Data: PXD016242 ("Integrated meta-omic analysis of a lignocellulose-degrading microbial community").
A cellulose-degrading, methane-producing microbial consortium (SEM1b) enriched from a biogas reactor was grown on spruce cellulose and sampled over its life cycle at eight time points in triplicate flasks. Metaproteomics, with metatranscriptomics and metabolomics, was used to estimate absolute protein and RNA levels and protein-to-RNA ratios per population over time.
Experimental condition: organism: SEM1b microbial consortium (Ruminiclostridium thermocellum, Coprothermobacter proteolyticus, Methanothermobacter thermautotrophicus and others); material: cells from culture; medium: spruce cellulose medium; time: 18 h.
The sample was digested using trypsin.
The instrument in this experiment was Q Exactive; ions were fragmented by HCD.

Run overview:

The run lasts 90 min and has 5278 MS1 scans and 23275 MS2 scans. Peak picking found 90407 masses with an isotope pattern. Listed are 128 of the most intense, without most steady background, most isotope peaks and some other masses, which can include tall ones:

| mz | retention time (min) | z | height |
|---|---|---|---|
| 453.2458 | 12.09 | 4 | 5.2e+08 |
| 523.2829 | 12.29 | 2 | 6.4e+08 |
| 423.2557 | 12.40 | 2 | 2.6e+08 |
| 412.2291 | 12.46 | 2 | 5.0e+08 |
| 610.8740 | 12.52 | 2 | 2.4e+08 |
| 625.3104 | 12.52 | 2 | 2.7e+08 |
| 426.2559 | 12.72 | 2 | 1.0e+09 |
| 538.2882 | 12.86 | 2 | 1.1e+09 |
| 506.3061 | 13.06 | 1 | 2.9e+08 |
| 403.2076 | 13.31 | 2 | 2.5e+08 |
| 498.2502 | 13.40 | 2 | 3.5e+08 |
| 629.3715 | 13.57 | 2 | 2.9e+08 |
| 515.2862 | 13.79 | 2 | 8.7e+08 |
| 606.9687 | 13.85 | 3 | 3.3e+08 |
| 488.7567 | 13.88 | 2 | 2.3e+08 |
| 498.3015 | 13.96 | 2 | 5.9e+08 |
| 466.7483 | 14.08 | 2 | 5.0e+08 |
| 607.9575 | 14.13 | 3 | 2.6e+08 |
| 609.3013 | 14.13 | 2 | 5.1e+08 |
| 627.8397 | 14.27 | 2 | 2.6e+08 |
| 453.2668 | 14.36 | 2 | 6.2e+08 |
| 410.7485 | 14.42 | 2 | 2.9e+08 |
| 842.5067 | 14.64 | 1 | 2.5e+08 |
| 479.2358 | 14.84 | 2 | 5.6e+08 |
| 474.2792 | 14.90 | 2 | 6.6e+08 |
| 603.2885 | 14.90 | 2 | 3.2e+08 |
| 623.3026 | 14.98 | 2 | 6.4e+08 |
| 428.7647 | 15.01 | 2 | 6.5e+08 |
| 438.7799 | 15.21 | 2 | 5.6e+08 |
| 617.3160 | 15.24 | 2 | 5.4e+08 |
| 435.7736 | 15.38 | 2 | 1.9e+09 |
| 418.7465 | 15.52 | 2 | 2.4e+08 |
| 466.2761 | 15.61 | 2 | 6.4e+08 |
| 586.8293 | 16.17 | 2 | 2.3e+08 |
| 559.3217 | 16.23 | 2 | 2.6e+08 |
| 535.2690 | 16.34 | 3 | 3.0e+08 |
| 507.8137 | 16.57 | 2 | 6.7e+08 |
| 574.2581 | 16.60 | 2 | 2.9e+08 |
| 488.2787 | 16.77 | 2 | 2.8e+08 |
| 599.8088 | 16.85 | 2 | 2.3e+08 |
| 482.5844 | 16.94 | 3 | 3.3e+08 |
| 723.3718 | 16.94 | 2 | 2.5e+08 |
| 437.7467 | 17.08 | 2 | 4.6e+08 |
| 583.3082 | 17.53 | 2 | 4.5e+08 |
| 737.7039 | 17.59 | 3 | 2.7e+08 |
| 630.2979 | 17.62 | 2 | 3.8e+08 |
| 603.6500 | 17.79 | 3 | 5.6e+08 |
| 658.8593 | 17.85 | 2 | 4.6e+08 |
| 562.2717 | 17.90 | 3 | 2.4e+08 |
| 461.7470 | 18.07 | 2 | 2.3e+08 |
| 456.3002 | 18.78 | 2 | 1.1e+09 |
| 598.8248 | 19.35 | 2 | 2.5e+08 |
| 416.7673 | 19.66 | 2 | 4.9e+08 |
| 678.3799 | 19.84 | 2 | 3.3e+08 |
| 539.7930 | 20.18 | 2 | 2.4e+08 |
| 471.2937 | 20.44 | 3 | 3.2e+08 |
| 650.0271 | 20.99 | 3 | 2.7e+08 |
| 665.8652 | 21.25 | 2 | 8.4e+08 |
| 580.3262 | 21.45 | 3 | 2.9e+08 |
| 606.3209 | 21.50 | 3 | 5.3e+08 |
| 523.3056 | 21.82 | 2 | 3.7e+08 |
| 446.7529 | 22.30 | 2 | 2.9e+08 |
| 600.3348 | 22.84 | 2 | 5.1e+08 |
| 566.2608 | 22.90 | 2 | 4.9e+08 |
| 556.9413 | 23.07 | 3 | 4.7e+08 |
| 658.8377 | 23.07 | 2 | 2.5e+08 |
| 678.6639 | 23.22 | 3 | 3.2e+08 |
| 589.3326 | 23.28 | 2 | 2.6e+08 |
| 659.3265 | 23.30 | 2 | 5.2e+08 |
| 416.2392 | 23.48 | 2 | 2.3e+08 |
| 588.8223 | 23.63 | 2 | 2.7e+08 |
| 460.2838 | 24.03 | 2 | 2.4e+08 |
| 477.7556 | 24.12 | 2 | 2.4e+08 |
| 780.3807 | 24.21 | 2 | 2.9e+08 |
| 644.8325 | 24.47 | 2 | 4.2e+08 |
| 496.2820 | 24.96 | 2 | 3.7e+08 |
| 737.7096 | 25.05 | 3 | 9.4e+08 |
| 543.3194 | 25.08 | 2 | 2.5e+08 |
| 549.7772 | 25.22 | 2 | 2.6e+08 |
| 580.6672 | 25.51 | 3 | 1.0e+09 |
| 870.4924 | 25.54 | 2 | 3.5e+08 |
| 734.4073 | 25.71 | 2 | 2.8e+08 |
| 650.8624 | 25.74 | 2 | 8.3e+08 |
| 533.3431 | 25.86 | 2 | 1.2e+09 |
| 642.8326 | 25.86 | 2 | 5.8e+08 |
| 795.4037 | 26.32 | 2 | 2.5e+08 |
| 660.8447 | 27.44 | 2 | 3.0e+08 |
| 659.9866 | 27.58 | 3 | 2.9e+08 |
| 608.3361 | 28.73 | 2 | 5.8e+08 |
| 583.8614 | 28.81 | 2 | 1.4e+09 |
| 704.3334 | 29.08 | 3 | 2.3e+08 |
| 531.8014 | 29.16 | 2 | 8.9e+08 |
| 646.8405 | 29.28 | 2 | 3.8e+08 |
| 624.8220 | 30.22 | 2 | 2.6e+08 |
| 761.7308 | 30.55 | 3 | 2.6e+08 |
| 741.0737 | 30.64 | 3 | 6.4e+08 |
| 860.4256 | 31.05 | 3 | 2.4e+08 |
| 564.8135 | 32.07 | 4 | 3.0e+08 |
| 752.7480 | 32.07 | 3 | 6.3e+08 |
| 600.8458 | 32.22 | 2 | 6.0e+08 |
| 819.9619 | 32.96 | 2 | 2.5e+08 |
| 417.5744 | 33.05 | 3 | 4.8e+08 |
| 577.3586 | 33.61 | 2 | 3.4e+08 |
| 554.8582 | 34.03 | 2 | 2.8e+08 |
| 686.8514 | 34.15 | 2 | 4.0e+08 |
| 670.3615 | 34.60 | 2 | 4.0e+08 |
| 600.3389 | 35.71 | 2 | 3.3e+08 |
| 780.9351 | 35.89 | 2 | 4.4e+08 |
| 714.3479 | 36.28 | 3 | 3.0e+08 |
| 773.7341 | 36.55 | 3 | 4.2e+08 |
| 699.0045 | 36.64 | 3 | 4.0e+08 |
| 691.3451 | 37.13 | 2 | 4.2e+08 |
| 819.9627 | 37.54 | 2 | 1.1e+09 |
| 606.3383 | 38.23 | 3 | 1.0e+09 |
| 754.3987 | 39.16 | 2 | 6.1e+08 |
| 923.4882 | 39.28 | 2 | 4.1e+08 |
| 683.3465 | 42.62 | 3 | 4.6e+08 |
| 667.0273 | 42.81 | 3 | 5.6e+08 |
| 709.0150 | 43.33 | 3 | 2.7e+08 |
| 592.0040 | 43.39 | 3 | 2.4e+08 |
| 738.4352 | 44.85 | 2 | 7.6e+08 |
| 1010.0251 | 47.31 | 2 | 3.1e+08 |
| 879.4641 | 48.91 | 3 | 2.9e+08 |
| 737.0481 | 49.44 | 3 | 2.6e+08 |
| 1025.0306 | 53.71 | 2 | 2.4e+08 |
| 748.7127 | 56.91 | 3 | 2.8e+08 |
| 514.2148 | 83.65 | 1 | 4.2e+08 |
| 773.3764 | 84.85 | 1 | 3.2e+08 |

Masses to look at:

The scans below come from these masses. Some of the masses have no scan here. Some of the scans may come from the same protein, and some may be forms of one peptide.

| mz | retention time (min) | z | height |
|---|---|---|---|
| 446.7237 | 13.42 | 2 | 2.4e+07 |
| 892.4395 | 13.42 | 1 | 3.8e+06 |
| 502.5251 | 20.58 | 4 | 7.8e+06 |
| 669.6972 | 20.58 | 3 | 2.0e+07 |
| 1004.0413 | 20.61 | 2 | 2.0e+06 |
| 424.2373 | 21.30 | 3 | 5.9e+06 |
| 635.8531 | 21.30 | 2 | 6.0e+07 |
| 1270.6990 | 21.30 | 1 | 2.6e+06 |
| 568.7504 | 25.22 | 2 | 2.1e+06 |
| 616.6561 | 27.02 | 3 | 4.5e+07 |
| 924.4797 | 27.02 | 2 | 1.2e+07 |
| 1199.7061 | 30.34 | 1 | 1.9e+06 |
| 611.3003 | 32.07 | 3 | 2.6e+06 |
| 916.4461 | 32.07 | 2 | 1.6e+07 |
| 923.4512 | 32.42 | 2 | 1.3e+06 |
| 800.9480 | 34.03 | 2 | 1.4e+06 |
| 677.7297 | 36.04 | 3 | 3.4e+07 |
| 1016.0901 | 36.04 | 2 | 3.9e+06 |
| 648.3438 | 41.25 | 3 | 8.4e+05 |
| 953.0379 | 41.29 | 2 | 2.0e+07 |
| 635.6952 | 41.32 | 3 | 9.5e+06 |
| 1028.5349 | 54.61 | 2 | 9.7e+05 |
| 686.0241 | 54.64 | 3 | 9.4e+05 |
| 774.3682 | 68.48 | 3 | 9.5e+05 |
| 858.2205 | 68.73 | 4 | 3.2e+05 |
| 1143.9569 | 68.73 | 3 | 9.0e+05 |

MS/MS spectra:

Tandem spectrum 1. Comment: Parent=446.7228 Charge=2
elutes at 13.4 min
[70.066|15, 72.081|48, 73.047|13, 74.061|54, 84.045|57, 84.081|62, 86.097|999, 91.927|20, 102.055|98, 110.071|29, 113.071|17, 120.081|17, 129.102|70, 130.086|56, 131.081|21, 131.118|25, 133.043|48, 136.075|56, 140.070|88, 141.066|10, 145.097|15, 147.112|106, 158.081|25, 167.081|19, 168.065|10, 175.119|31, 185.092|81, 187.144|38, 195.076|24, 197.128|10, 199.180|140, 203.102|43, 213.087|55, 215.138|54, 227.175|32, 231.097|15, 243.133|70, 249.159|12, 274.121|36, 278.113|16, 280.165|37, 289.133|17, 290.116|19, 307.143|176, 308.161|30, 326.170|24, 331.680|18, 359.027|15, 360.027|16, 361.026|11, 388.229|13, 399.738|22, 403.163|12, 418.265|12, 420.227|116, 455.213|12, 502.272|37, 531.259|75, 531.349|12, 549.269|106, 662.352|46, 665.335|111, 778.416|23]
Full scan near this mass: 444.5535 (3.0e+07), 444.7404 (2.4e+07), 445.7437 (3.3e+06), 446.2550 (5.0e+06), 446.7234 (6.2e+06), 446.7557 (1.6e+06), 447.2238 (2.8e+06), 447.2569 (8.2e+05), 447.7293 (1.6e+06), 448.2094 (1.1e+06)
Potential peptides:
1. ETLELC(cam)K: fairly confident, 90%
Protein: 3-isopropylmalate dehydrogenase (leuB, A3DHI2, Acetivibrio thermocellus)
Fragment assignments: y1 +K = 147.112, y2 +C(cam) = 307.143, y3 +L = 420.227, y4 +E = 549.269, y5 +L = 662.352, y5++ = 331.680, b2 +ET = 231.097, y1-H2O = 129.102, y1-NH3 = 130.086, y2-H2O = 289.133, y2-NH3 = 290.116, y4-H2O = 531.259, b2-H2O = 213.087, b3-H2O = 326.170, b4-H2O = 455.213, a1 = 102.055, a2 = 203.102, internal-TL-CO = 187.144, internal-TL-H2O = 197.128, internal-TL = 215.138, internal-LE = 243.133, internal-LC(cam) = 274.121, internal-ELC(cam) = 403.163, imm T = 74.061, imm E-H2O = 84.045, imm K-NH3 = 84.081, imm L/I = 86.097, imm C(cam) = 133.043

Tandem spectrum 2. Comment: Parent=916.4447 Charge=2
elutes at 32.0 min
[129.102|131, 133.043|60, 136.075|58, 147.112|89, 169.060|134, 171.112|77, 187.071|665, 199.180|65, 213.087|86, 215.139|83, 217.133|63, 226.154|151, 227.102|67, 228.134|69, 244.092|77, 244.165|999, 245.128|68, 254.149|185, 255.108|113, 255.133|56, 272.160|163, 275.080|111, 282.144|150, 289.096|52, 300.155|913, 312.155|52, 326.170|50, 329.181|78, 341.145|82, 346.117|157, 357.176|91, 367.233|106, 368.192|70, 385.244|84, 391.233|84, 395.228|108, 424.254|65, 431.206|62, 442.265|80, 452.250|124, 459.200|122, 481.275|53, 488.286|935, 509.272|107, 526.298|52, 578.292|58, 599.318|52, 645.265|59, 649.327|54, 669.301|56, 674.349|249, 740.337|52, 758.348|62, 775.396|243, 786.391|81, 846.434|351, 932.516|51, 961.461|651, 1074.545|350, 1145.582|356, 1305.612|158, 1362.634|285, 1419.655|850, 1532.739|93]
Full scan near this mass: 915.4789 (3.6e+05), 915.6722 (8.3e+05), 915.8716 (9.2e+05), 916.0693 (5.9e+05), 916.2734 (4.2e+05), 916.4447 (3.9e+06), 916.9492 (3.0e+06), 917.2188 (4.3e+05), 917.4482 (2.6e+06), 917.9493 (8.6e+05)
Potential peptides:
1. EGLLGGC(cam)AIDATGEPFPK: confident, 99%
Protein: 3-isopropylmalate dehydrogenase (leuB, A3DHI2, Acetivibrio thermocellus)
Fragment assignments: y1 +K = 147.112, y2 +P = 244.165, y3 +F = 391.233, y4 +P = 488.286, y6 +GE = 674.349, y7 +T = 775.396, y8 +A = 846.434, y9 +D = 961.461, y10 +I = 1074.545, y11 +A = 1145.582, y12 +C(cam) = 1305.612, y13 +G = 1362.634, y14 +G = 1419.655, y15 +L = 1532.739, b2 +EG = 187.071, b3 +L = 300.155, b8 = 758.348, y1-H2O = 129.102, y2-H2O = 226.154, y5-H2O = 599.318, b2-H2O = 169.060, b3-H2O = 282.144, b4-H2O = 395.228, b5-H2O = 452.250, b6-H2O = 509.272, b7-H2O = 669.301, b8-H2O = 740.337, a3 = 272.160, internal-GL = 171.112, internal-PF-CO = 217.133, internal-EP = 227.102, internal-LGG = 228.134, internal-PF = 245.128, internal-GGC(cam) = 275.080, internal-GC(cam)A = 289.096, internal-GGC(cam)A = 346.117, imm C(cam) = 133.043

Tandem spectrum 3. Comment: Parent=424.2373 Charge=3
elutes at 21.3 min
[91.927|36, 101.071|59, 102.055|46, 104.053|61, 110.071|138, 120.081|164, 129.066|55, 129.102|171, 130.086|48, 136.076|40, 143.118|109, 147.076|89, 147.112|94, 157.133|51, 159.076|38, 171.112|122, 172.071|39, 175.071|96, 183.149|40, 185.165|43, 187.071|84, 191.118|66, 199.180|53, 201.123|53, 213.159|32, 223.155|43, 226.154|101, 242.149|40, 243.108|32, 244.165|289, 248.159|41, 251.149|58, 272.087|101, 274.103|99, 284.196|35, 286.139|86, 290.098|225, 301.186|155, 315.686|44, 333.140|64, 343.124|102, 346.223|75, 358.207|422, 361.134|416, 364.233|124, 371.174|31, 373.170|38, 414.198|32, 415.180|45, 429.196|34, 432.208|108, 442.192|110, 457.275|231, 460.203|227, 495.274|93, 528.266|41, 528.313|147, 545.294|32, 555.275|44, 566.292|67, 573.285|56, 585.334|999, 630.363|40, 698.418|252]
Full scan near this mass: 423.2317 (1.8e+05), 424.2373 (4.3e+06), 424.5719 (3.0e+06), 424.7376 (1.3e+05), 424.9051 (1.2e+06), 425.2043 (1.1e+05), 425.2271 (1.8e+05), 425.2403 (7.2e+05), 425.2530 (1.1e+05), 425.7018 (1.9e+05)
Potential peptides:
1. SSDAVLLGAVGGPK: confident, 99%
Protein: 3-isopropylmalate dehydrogenase (leuB, A3DHI2, Acetivibrio thermocellus)
Fragment assignments: y1 +K = 147.112, y2 +P = 244.165, y3 +G = 301.186, y4 +G = 358.207, y5 +V = 457.275, y6 +A = 528.313, y7 +G = 585.334, y8 +L = 698.418, b2 +SS = 175.071, b3 +D = 290.098, b4 +A = 361.134, b5 +V = 460.203, b6 +L = 573.285, y1-H2O = 129.102, y1-NH3 = 130.086, y2-H2O = 226.154, b3-H2O = 272.087, b4-H2O = 343.124, b5-H2O = 442.192, b6-H2O = 555.275, a2 = 147.076, a4 = 333.140, a5 = 432.208, a6 = 545.294, internal-GA-CO = 101.071, internal-GA = 129.066, internal-AV-CO = 143.118, internal-DA-CO = 159.076, internal-AV = 171.112, internal-VL-CO = 185.165, internal-DA = 187.071, internal-VL = 213.159, internal-LGA = 242.149, internal-SDA = 274.103, internal-AVL = 284.196, internal-DAV = 286.139, internal-SDAV = 373.170

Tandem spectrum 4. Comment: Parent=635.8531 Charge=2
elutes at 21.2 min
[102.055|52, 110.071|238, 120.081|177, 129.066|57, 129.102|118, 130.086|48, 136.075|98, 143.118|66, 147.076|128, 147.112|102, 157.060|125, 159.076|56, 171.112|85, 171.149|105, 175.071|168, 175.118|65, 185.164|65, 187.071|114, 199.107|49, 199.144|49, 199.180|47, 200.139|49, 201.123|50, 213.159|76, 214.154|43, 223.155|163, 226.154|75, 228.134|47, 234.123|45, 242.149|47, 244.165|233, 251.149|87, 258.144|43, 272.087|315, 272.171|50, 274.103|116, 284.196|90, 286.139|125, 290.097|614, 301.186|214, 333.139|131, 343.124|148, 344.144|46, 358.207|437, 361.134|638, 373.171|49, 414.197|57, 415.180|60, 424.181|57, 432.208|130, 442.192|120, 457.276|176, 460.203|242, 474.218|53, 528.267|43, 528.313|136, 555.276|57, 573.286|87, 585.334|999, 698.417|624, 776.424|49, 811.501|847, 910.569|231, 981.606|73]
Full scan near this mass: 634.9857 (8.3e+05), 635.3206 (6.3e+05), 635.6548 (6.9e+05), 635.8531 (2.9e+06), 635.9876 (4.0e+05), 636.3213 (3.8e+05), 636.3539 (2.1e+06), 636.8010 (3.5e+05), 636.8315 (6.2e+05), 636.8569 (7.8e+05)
The same neutral mass as scan 3, in a different charge state and at about the same time. The peaks in common include that scan's y1, y2, y3, y4, y5, y6, y7 and y8.
Potential peptides:
1. SSDAVLLGAVGGPK: confident, 99%
Protein: 3-isopropylmalate dehydrogenase (leuB, A3DHI2, Acetivibrio thermocellus)
Fragment assignments: y1 +K = 147.112, y2 +P = 244.165, y3 +G = 301.186, y4 +G = 358.207, y5 +V = 457.276, y6 +A = 528.313, y7 +G = 585.334, y8 +L = 698.417, y9 +L = 811.501, y10 +V = 910.569, y11 +A = 981.606, b2 +SS = 175.071, b3 +D = 290.097, b4 +A = 361.134, b5 +V = 460.203, b6 +L = 573.286, y1-H2O = 129.102, y1-NH3 = 130.086, y2-H2O = 226.154, b2-H2O = 157.060, b3-H2O = 272.087, b4-H2O = 343.124, b5-H2O = 442.192, b6-H2O = 555.276, a2 = 147.076, a4 = 333.139, a5 = 432.208, internal-GA = 129.066, internal-AV-CO = 143.118, internal-DA-CO = 159.076, internal-AV = 171.112, internal-VL-CO = 185.164, internal-DA = 187.071, internal-VL = 213.159, internal-GAV = 228.134, internal-LGA = 242.149, internal-SDA = 274.103, internal-AVL = 284.196, internal-DAV = 286.139, internal-SDAV = 373.171

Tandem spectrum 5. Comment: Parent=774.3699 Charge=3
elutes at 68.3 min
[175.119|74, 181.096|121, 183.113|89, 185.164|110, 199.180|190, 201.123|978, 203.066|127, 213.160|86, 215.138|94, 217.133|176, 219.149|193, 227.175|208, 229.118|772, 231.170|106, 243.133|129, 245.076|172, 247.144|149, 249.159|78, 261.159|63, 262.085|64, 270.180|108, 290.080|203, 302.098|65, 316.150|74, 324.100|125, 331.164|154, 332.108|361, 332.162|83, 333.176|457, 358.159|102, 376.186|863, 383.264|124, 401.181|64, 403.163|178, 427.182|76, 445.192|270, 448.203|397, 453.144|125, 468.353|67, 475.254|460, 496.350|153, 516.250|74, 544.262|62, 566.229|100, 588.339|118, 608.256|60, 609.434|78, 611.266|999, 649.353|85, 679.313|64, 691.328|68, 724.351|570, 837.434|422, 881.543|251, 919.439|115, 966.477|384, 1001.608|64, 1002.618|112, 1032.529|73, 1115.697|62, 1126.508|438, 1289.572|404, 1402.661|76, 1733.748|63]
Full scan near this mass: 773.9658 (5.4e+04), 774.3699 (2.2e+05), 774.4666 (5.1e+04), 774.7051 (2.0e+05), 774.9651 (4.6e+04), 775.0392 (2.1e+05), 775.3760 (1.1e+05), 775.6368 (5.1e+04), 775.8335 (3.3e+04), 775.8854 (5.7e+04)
Potential peptides: not identified

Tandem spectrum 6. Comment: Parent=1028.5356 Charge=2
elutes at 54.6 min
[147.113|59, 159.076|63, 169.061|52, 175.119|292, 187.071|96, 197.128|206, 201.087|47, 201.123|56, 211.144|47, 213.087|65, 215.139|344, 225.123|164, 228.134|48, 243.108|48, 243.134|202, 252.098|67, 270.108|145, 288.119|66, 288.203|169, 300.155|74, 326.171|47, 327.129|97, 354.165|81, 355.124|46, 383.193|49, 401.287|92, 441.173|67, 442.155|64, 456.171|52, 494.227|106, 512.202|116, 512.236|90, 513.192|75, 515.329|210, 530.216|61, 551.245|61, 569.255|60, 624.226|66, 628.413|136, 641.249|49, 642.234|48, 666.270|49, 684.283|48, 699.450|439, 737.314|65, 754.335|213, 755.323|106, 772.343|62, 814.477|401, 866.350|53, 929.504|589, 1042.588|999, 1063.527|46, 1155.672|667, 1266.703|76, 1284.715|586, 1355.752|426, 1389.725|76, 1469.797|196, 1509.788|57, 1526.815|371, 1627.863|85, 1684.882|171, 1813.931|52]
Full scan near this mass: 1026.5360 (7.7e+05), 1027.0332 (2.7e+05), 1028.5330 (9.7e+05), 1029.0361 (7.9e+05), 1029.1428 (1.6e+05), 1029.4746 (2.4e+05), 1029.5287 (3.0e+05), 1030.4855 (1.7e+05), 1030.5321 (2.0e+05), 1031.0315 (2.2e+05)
Potential peptides:
1. ELEGTGNAEILDDALNILR: confident, 99%
Protein: DNA primase DnaG (dnaG, O26977, Methanothermobacter thermautotrophicus)
Fragment assignments: y1 +R = 175.119, y2 +L = 288.203, y3 +I = 401.287, y4 +N = 515.329, y5 +L = 628.413, y6 +A = 699.450, y7 +D = 814.477, y8 +D = 929.504, y9 +L = 1042.588, y10 +I = 1155.672, y11 +E = 1284.715, y12 +A = 1355.752, y13 +N = 1469.797, y14 +G = 1526.815, y15 +T = 1627.863, y16 +G = 1684.882, y17 +E = 1813.931, b2 +EL = 243.134, b8 = 772.343, y11-H2O = 1266.703, y14-NH3 = 1509.788, b2-H2O = 225.123, b3-H2O = 354.165, b5-H2O = 512.236, b6-H2O = 569.255, b7-NH3 = 684.283, b8-H2O = 754.335, b8-NH3 = 755.323, a2 = 215.139, internal-GT = 159.076, internal-EG-H2O = 169.061, internal-EG = 187.071, internal-AE = 201.087, internal-LN = 228.134, internal-GNA = 243.108, internal-EGT-H2O = 270.108, internal-EGT = 288.119, internal-LEG = 300.155

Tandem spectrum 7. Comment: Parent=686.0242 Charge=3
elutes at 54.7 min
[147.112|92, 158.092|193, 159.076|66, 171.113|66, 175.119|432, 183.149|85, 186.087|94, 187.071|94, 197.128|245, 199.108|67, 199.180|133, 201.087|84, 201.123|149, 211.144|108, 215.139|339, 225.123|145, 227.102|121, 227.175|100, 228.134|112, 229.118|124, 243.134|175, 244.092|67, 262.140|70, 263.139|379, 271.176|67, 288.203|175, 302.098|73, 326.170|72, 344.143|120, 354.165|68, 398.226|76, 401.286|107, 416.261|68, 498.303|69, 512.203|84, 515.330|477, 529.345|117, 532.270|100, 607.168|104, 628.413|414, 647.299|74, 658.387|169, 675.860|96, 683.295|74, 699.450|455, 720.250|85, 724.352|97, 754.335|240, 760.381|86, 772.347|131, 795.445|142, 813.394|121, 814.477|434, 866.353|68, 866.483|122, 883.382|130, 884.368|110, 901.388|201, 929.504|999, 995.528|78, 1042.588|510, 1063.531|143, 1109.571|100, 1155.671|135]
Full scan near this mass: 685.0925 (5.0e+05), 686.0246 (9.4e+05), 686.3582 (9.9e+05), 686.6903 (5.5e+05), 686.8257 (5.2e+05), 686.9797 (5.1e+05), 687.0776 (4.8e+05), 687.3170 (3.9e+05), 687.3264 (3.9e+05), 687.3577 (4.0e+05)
The same neutral mass as scan 6, in a different charge state and at about the same time. The peaks in common include scan 6's y3, y4, y5, y6, y7, y8, y9 and y10.
Potential peptides:
1. ELEGTGNAEILDDALNILR: confident, 99%
Protein: DNA primase DnaG (dnaG, O26977, Methanothermobacter thermautotrophicus)
Fragment assignments: y1 +R = 175.119, y2 +L = 288.203, y3 +I = 401.286, y4 +N = 515.330, y5 +L = 628.413, y6 +A = 699.450, y7 +D = 814.477, y8 +D = 929.504, y9 +L = 1042.588, y10 +I = 1155.671, b2 +EL = 243.134, b8 = 772.347, b9 +E = 901.388, y1-NH3 = 158.092, y2-NH3 = 271.176, y4-NH3 = 498.303, b2-H2O = 225.123, b3-H2O = 354.165, b7-H2O = 683.295, b8-H2O = 754.335, b9-H2O = 883.382, b9-NH3 = 884.368, a2 = 215.139, internal-GT = 159.076, internal-NA = 186.087, internal-EG = 187.071, internal-IL-CO = 199.180, internal-AE = 201.087, internal-LD-CO = 201.123, internal-IL = 227.175, internal-LN = 228.134, internal-LD = 229.118, internal-DDA = 302.098, internal-LDD = 344.143

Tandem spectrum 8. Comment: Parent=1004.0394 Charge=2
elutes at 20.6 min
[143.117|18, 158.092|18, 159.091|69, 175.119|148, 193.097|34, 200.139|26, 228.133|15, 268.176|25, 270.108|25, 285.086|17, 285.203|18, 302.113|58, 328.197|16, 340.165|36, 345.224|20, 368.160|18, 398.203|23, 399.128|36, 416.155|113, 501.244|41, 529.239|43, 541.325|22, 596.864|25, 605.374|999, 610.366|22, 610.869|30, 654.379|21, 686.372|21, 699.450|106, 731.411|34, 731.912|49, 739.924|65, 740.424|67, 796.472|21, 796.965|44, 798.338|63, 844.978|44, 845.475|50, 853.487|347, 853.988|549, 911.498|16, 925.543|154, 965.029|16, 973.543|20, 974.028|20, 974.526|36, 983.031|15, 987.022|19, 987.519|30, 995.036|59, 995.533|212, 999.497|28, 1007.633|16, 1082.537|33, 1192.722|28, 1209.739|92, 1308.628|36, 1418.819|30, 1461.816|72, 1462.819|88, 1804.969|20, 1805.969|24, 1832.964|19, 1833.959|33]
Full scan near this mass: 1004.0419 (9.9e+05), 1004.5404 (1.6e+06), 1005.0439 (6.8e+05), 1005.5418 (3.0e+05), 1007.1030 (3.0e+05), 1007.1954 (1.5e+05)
Potential peptides:
1. WDNLPGDKRPEAGLLGIR: confident, 99%
Protein: 3-isopropylmalate dehydrogenase (leuB, A3DHI2, Acetivibrio thermocellus)
Fragment assignments: y1 +R = 175.119, y3 +GI = 345.224, y7 = 699.450, y9 +PE = 925.543, y10++ +R = 541.325, y11 +K = 1209.739, y11++ = 605.374, y14++ +PGD = 739.924, y15++ +L = 796.472, y16++ +N = 853.487, b2 +WD = 302.113, b3 +N = 416.155, b4 +L = 529.239, b7 +PGD = 798.338, b9 +KR = 1082.537, b11 +PE = 1308.628, b17 = 1832.964, y1-NH3 = 158.092, y3-NH3 = 328.197, y11-NH3 = 1192.722, y11-NH3++ = 596.864, y12-NH3++ = 654.379, y14-NH3 = 1461.816, y14-NH3++ = 731.411, y16-NH3++ = 844.978, b3-NH3 = 399.128, a4 = 501.244, a17 = 1804.969, precursor-H2O++ = 995.036, precursor-NH3++ = 995.533, internal-NL-CO = 200.139, internal-NL = 228.133, internal-PGD = 270.108, internal-KR = 285.203, internal-PGDK = 398.203, imm W = 159.091, y14-NH3++ isotope = 731.912, y14++ isotope = 740.424, y16-NH3++ isotope = 845.475, y16++ isotope = 853.988, y14-NH3 isotope = 1462.819, a17 isotope = 1805.969, b17 isotope = 1833.959

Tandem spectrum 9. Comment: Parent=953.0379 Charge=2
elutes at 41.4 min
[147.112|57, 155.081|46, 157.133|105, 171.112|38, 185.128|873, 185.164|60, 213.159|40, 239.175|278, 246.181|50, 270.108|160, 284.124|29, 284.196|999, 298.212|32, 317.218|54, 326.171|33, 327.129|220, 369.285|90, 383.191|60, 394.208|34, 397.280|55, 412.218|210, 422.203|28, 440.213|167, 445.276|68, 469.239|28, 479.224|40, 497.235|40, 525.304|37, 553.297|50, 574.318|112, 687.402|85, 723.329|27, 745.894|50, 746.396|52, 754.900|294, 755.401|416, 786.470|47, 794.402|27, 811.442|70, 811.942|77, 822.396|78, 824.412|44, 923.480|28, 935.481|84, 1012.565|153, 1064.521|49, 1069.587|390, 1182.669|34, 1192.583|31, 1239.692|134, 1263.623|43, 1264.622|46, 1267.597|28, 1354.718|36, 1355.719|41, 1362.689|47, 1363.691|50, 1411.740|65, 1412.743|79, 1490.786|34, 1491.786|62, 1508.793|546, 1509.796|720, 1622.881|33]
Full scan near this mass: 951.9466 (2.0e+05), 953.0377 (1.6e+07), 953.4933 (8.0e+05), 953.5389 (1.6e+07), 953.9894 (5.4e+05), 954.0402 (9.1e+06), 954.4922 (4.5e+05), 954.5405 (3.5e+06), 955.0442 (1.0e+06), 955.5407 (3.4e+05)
Potential peptides:
1. IAVLPGDGIGPEVIEQAVK: confident, 99%
Protein: 3-isopropylmalate dehydrogenase (leuB, A3DHI2, Acetivibrio thermocellus)
Fragment assignments: y1 +K = 147.112, y2 +V = 246.181, y3 +A = 317.218, y4 +Q = 445.276, y5 +E = 574.318, y6 +I = 687.402, y7 +V = 786.470, y9 +PE = 1012.565, y10 +G = 1069.587, y11 +I = 1182.669, y12 +G = 1239.692, y13 +D = 1354.718, y14 +G = 1411.740, y15 +P = 1508.793, y15++ = 754.900, y16++ +L = 811.442, b2 +IA = 185.128, b3 +V = 284.196, b4 +L = 397.280, y15-H2O = 1490.786, y15-H2O++ = 745.894, a2 = 157.133, a4 = 369.285, internal-PG = 155.081, internal-AV = 171.112, internal-VL-CO = 185.164, internal-VL = 213.159, internal-PGD = 270.108, internal-GPE = 284.124, internal-PEV = 326.171, internal-PGDG = 327.129, internal-LPGD = 383.191, internal-PGDGI = 440.213, internal-PGDGIG = 497.235, y15-H2O++ isotope = 746.396, y15++ isotope = 755.401, y16++ isotope = 811.942, y13 isotope = 1355.719, y14 isotope = 1412.743, y15 isotope = 1509.796

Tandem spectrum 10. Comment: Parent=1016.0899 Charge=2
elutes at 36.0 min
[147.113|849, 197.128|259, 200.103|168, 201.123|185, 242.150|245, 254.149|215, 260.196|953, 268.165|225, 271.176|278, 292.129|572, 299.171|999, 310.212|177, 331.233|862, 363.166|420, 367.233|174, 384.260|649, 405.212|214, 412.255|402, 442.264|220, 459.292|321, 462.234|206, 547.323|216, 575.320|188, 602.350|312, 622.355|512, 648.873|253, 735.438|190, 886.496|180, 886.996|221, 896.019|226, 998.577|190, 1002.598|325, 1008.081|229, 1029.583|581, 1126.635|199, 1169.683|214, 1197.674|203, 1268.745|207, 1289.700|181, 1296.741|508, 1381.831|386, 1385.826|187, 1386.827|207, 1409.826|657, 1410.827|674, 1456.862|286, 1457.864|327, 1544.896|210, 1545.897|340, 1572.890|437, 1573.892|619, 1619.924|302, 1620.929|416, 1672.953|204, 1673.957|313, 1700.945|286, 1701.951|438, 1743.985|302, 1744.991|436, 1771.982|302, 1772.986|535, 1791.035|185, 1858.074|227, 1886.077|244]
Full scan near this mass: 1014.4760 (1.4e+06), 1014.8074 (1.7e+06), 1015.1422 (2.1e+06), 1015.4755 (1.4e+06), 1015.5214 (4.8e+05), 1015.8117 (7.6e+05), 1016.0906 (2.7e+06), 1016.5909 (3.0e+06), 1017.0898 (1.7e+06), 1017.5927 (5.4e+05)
Potential peptides:
1. GALGLYANLRPAVIYQALK: confident, 99%
Protein: 3-isopropylmalate dehydrogenase (leuB, A3DHI2, Acetivibrio thermocellus)
Fragment assignments: y1 +K = 147.113, y2 +L = 260.196, y3 +A = 331.233, y4 +Q = 459.292, y5 +Y = 622.355, y6 +I = 735.438, y9 +PAV = 1002.598, y12 +NLR = 1385.826, y13 +A = 1456.862, y14 +Y = 1619.924, b3 +GAL = 242.150, b4 +G = 299.171, b5 +L = 412.255, b6 +Y = 575.320, b10 = 1029.583, b11 +P = 1126.635, b12 +A = 1197.674, b13 +V = 1296.741, b13++ = 648.873, b14 +I = 1409.826, b15 +Y = 1572.890, b16 +Q = 1700.945, b17 +A = 1771.982, b17++ = 886.496, y4-NH3 = 442.264, y17-NH3 = 1886.077, a4 = 271.176, a5 = 384.260, a6 = 547.323, a12 = 1169.683, a13 = 1268.745, a14 = 1381.831, a15 = 1544.896, a16 = 1672.953, a17 = 1743.985, internal-QA = 200.103, internal-PAV = 268.165, internal-YQ = 292.129, internal-YQA = 363.166, internal-IYQ = 405.212, internal-LYAN = 462.234, b17++ isotope = 886.996, y12 isotope = 1386.827, b14 isotope = 1410.827, y13 isotope = 1457.864, a15 isotope = 1545.897, b15 isotope = 1573.892, y14 isotope = 1620.929, a16 isotope = 1673.957, b16 isotope = 1701.951, a17 isotope = 1744.991, b17 isotope = 1772.986

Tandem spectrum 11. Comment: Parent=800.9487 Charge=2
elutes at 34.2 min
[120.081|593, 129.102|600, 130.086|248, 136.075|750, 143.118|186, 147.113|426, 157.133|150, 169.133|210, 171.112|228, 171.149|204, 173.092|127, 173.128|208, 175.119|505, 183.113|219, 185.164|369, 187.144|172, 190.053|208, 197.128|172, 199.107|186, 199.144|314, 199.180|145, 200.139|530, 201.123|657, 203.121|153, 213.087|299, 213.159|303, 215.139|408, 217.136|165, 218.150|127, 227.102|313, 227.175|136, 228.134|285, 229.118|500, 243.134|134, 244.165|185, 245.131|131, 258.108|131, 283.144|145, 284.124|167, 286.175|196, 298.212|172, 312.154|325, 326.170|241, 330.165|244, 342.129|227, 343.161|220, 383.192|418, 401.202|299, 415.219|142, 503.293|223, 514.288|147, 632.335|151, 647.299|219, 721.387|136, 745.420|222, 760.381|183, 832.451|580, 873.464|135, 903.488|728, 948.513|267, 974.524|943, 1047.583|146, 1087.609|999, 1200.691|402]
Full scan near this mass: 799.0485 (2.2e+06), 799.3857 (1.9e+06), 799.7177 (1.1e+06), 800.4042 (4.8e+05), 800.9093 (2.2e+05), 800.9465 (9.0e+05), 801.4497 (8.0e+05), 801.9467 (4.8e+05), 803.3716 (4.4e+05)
Potential peptides:
1. VETAILAASLETINR: confident, 99%
Protein: DNA primase DnaG (dnaG, O26977, Methanothermobacter thermautotrophicus)
Fragment assignments: y1 +R = 175.119, y4 +TIN = 503.293, y5 +E = 632.335, y6 +L = 745.420, y7 +S = 832.451, y8 +A = 903.488, y9 +A = 974.524, y10 +L = 1087.609, y11 +I = 1200.691, b2 +VE = 229.118, b3 +T = 330.165, b4 +A = 401.202, b5 +I = 514.288, b3-H2O = 312.154, b4-H2O = 383.192, a2 = 201.123, internal-TAI = 286.175, internal-AIL = 298.212, internal-ETAI = 415.219

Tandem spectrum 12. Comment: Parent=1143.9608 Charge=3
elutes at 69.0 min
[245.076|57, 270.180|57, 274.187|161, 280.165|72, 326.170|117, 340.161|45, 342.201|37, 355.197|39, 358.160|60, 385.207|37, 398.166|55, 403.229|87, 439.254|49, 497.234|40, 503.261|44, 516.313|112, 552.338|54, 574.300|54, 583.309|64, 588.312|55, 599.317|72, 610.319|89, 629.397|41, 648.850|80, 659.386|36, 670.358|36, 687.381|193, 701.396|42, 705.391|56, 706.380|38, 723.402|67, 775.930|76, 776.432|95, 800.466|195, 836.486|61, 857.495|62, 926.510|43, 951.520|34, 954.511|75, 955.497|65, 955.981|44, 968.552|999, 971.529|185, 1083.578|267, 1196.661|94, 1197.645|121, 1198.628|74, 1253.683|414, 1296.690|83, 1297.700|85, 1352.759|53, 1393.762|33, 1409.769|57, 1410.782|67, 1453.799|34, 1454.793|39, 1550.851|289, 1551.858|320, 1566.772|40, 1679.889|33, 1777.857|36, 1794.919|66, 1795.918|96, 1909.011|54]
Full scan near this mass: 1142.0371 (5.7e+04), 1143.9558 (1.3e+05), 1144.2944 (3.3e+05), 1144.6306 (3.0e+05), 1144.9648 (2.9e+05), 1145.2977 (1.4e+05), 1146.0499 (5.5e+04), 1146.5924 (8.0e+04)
Potential peptides:
1. VGFAQALIGNPEVLILDEPTVGLDPNQILEVR: confident, 99%
Protein: ABC transporter related protein (Cthe_2706, A3DIX6, Acetivibrio thermocellus)
Fragment assignments: y2 +VR = 274.187, y3 +E = 403.229, y4 +L = 516.313, y5 +I = 629.397, y8 +PNQ = 968.552, y9 +D = 1083.578, y10 +L = 1196.661, y11 +G = 1253.683, y12 +V = 1352.759, y13 +T = 1453.799, y14 +P = 1550.851, y14++ = 775.930, y15 +E = 1679.889, y16 +D = 1794.919, y17++ +L = 954.511, b5 = 503.261, b6 +A = 574.300, b7 +L = 687.381, b8 +I = 800.466, b9 +G = 857.495, b10 +N = 971.529, b13 +PEV = 1296.690, b14 +L = 1409.769, y8-NH3 = 951.520, b7-NH3 = 670.358, a7 = 659.386, internal-DE = 245.076, internal-VGL = 270.180, internal-PEV = 326.170, internal-PNQ = 340.161, internal-EVL = 342.201, internal-PTVG = 355.197, internal-LDE = 358.160, internal-VGLD = 385.207, internal-GNPE = 398.166, internal-PEVL = 439.254, internal-PEVLI = 552.338, internal-PTVGLD = 583.309, y14++ isotope = 776.432, b13 isotope = 1297.700, b14 isotope = 1410.782, y13 isotope = 1454.793, y14 isotope = 1551.858, y16 isotope = 1795.918

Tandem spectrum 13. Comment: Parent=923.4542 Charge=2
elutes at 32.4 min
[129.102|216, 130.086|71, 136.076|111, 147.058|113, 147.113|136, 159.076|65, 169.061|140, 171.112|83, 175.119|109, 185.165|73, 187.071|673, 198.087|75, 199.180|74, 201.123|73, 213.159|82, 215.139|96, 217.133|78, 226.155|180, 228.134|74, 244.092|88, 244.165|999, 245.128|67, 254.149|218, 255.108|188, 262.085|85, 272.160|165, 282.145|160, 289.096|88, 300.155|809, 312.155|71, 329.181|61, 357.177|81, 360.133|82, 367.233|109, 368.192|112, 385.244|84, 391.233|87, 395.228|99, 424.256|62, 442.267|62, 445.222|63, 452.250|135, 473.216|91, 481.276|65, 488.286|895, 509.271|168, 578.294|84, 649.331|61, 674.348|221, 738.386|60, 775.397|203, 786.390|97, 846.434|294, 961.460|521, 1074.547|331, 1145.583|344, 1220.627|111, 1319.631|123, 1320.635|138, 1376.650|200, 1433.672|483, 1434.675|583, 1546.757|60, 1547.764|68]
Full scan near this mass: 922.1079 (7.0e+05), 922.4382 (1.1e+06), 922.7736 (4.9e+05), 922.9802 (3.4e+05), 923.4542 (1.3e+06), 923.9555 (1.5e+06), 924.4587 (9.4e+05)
Compared with scan 2, the neutral mass is about 14.02 Da heavier. The peaks in common include scan 2's y3, y4, y6, y7, y8, y9, y10 and y11. Moved by the same mass: scan 2's y12 to 1319.631, y13 to 1376.650, y14 to 1433.672, y15 to 1546.757.
Potential peptides:
1. EGLLGGC(pam)AIDATGEPFPK: fairly confident, 90%
Protein: 3-isopropylmalate dehydrogenase (leuB, A3DHI2, Acetivibrio thermocellus)
Fragment assignments: y1 +K = 147.113, y2 +P = 244.165, y3 +F = 391.233, y4 +P = 488.286, y6 +GE = 674.348, y7 +T = 775.397, y8 +A = 846.434, y9 +D = 961.460, y10 +I = 1074.547, y11 +A = 1145.583, y12 +C(pam) = 1319.631, y13 +G = 1376.650, y14 +G = 1433.672, y15 +L = 1546.757, b2 +EG = 187.071, b3 +L = 300.155, y1-H2O = 129.102, y1-NH3 = 130.086, y2-H2O = 226.155, b2-H2O = 169.061, b3-H2O = 282.145, b4-H2O = 395.228, b5-H2O = 452.250, b6-H2O = 509.271, a2 = 159.076, a3 = 272.160, internal-GL = 171.112, internal-PF-CO = 217.133, internal-LGG = 228.134, internal-PF = 245.128, internal-GGC(pam) = 289.096, internal-GGC(pam)A = 360.133, y12 isotope = 1320.635, y14 isotope = 1434.675, y15 isotope = 1547.764

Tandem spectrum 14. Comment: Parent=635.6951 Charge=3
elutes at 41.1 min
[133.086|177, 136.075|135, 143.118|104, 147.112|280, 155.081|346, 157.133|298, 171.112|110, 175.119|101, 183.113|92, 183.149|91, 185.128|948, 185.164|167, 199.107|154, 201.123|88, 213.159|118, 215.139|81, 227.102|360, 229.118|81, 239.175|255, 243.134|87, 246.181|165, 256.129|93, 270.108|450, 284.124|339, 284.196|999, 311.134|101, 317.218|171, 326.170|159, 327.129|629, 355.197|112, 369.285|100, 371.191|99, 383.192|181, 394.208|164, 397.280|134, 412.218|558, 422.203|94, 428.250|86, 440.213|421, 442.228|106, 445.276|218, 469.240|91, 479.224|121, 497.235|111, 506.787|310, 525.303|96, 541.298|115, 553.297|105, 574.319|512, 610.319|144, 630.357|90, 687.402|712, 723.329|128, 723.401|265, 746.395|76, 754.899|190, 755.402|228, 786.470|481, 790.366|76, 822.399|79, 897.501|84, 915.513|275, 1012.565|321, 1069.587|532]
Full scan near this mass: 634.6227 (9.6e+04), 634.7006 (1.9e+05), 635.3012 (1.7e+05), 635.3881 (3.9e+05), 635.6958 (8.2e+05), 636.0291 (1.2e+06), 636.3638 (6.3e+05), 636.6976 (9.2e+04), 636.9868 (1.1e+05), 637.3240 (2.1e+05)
Same neutral mass as scan 9, in a different charge state and at about the same time. The peaks in common include scan 9's y3, y4, y5, y6, y7, y9, y10 and y15++.
Potential peptides:
1. IAVLPGDGIGPEVIEQAVK: confident, 99%
Protein: 3-isopropylmalate dehydrogenase (leuB, A3DHI2, Acetivibrio thermocellus)
Fragment assignments: y1 +K = 147.112, y2 +V = 246.181, y3 +A = 317.218, y4 +Q = 445.276, y5 +E = 574.319, y6 +I = 687.402, y7 +V = 786.470, y8 +E = 915.513, y9 +P = 1012.565, y9++ = 506.787, y10 +G = 1069.587, y15++ = 754.899, y16+++ +L = 541.298, b2 +IA = 185.128, b3 +V = 284.196, b4 +L = 397.280, b8 = 723.401, y4-NH3 = 428.250, y8-H2O = 897.501, a2 = 157.133, a4 = 369.285, internal-AV-CO = 143.118, internal-PG = 155.081, internal-AV = 171.112, internal-VL-CO = 185.164, internal-PE-CO = 199.107, internal-EV-CO = 201.123, internal-VL = 213.159, internal-IE-CO = 215.139, internal-PE = 227.102, internal-EV = 229.118, internal-IE = 243.134, internal-PGD = 270.108, internal-GPE = 284.124, internal-PEV = 326.170, internal-PGDG = 327.129, internal-IEQ = 371.191, internal-LPGD = 383.192, internal-PGDGI = 440.213, internal-IEQA = 442.228, internal-PGDGIG = 497.235, y15++ isotope = 755.402

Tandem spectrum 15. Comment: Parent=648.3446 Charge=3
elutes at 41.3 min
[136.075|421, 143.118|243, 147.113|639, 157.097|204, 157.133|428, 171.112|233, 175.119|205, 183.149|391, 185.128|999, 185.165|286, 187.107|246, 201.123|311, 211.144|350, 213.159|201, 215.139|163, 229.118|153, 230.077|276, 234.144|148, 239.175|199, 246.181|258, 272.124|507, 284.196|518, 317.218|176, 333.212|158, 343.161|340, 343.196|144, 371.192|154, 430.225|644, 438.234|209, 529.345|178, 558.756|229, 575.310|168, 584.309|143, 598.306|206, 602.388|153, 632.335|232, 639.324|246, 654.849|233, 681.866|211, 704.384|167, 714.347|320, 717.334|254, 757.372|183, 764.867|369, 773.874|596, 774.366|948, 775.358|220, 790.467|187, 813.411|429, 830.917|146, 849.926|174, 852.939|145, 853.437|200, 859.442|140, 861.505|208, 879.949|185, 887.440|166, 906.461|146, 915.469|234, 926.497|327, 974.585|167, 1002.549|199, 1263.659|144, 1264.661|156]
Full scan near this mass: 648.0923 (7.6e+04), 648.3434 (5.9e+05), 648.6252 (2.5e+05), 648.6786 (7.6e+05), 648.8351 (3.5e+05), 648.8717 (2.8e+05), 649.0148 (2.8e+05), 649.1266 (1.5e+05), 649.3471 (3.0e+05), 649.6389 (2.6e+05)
Potential peptides:
1. IAVLPGDGIGPEVIEQAVK with a calcium ion in place of two protons (+37.947 Da); the site is not settled: tentative, 40%
Protein: 3-isopropylmalate dehydrogenase (leuB, A3DHI2, Acetivibrio thermocellus), if the peptide is right
Fragment assignments: y1 +K = 147.113, y2 +V = 246.181, y3 +A = 317.218, y12++ = 639.324, y15++ +PGD = 773.874, y17++ +VL = 879.949, y18++ +A = 915.469, b2 +IA = 185.128, b3 +V = 284.196, y15-H2O++ = 764.867, y18-H2O++ = 906.461, a2 = 157.133, internal-GDG = 230.077, internal-GDGI = 343.161, internal-IEQ = 371.192

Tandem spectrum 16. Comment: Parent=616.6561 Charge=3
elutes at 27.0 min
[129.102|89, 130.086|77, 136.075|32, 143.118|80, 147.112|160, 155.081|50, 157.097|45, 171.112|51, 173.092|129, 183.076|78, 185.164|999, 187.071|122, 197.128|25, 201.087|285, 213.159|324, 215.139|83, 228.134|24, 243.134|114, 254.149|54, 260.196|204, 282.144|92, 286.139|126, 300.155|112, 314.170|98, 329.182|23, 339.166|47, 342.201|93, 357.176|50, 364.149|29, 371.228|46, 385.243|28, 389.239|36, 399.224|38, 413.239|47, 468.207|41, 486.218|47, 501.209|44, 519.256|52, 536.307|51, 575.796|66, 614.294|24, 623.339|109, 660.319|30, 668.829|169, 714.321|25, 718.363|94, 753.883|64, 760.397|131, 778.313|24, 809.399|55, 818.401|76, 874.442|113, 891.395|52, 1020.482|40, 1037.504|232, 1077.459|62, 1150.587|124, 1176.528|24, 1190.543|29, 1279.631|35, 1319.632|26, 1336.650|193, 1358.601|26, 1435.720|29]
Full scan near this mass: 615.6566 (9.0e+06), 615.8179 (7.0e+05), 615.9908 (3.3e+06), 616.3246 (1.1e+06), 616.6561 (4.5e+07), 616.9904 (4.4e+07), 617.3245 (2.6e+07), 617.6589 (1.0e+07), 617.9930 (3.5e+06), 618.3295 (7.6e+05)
Potential peptides:
1. VIEAVGEIYNHSFELK: confident, 99%
Protein: 3-isopropylmalate dehydrogenase (leuB, A3DHI2, Acetivibrio thermocellus)
Fragment assignments: y1 +K = 147.112, y2 +L = 260.196, y3 +E = 389.239, y4 +F = 536.307, y5 +S = 623.339, y6 +H = 760.397, y7 +N = 874.442, y8 +Y = 1037.504, y8++ = 519.256, y9 +I = 1150.587, y9++ = 575.796, y10 +E = 1279.631, y11 +G = 1336.650, y11++ = 668.829, y12 +V = 1435.720, y12++ = 718.363, y13++ +A = 753.883, y14++ +E = 818.401, b2 +VI = 213.159, b3 +E = 342.201, b4 +A = 413.239, y1-H2O = 129.102, y1-NH3 = 130.086, y3-H2O = 371.228, y8-NH3 = 1020.482, y11-NH3 = 1319.632, y11-NH3++ = 660.319, y14-H2O++ = 809.399, a2 = 185.164, a4 = 385.243, internal-AV-CO = 143.118, internal-VG = 157.097, internal-AV = 171.112, internal-EA-CO = 173.092, internal-EA-H2O = 183.076, internal-GE = 187.071, internal-EA = 201.087, internal-IE-CO = 215.139, internal-AVG = 228.134, internal-IE = 243.134, internal-EAV-H2O = 282.144, internal-VGE = 286.139, internal-EAV = 300.155, internal-IEA = 314.170, internal-EAVG = 357.176, internal-SFE = 364.149, internal-VGEI = 399.224, internal-HSFE = 501.209, imm Y = 136.075

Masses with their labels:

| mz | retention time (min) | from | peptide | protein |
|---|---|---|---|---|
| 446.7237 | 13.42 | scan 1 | ETLELC(cam)K | leuB |
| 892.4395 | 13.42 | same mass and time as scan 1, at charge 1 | ETLELC(cam)K | leuB |
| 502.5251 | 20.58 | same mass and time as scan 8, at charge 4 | WDNLPGDKRPEAGLLGIR | leuB |
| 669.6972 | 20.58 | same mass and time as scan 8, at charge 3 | WDNLPGDKRPEAGLLGIR | leuB |
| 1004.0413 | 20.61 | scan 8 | WDNLPGDKRPEAGLLGIR | leuB |
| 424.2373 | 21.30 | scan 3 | SSDAVLLGAVGGPK | leuB |
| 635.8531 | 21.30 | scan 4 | SSDAVLLGAVGGPK | leuB |
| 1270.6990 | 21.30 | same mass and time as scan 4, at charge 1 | SSDAVLLGAVGGPK | leuB |
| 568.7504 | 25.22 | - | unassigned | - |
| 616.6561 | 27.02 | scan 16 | VIEAVGEIYNHSFELK | leuB |
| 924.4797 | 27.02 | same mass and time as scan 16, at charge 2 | VIEAVGEIYNHSFELK | leuB |
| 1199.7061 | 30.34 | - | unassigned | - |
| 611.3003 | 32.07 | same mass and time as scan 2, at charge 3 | EGLLGGC(cam)AIDATGEPFPK | leuB |
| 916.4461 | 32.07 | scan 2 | EGLLGGC(cam)AIDATGEPFPK | leuB |
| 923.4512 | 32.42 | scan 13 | EGLLGGC(pam)AIDATGEPFPK | leuB |
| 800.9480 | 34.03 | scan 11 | VETAILAASLETINR | dnaG |
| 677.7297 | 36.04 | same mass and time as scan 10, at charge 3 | GALGLYANLRPAVIYQALK | leuB |
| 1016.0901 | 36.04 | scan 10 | GALGLYANLRPAVIYQALK | leuB |
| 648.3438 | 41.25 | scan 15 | IAVLPGDGIGPEVIEQAVK plus a calcium ion in place of two protons (+37.947 Da), site not determined (only a guess) | leuB, if the peptide is right |
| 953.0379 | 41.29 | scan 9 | IAVLPGDGIGPEVIEQAVK | leuB |
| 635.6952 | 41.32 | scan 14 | IAVLPGDGIGPEVIEQAVK | leuB |
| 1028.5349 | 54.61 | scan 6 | ELEGTGNAEILDDALNILR | dnaG |
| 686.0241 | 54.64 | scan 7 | ELEGTGNAEILDDALNILR | dnaG |
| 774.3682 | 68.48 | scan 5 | unassigned | - |
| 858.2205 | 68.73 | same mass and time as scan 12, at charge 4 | VGFAQALIGNPEVLILDEPTVGLDPNQILEVR | ABC transporter related protein (A3DIX6) |
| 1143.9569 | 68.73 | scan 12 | VGFAQALIGNPEVLILDEPTVGLDPNQILEVR | ABC transporter related protein (A3DIX6) |

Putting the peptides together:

- Scans 1, 2, 3, 4, 8, 9, 10, 13, 14 and 16: 7 peptides of 3-isopropylmalate dehydrogenase (leuB, A3DHI2, Acetivibrio thermocellus). These scans cover residues 6-116 of its 362 residues. Scan 15 may belong here too.
- Scans 6, 7 and 11: 2 peptides of DNA primase DnaG (dnaG, O26977, Methanothermobacter thermautotrophicus). These scans cover residues 82-96 and 298-316 of its 381 residues.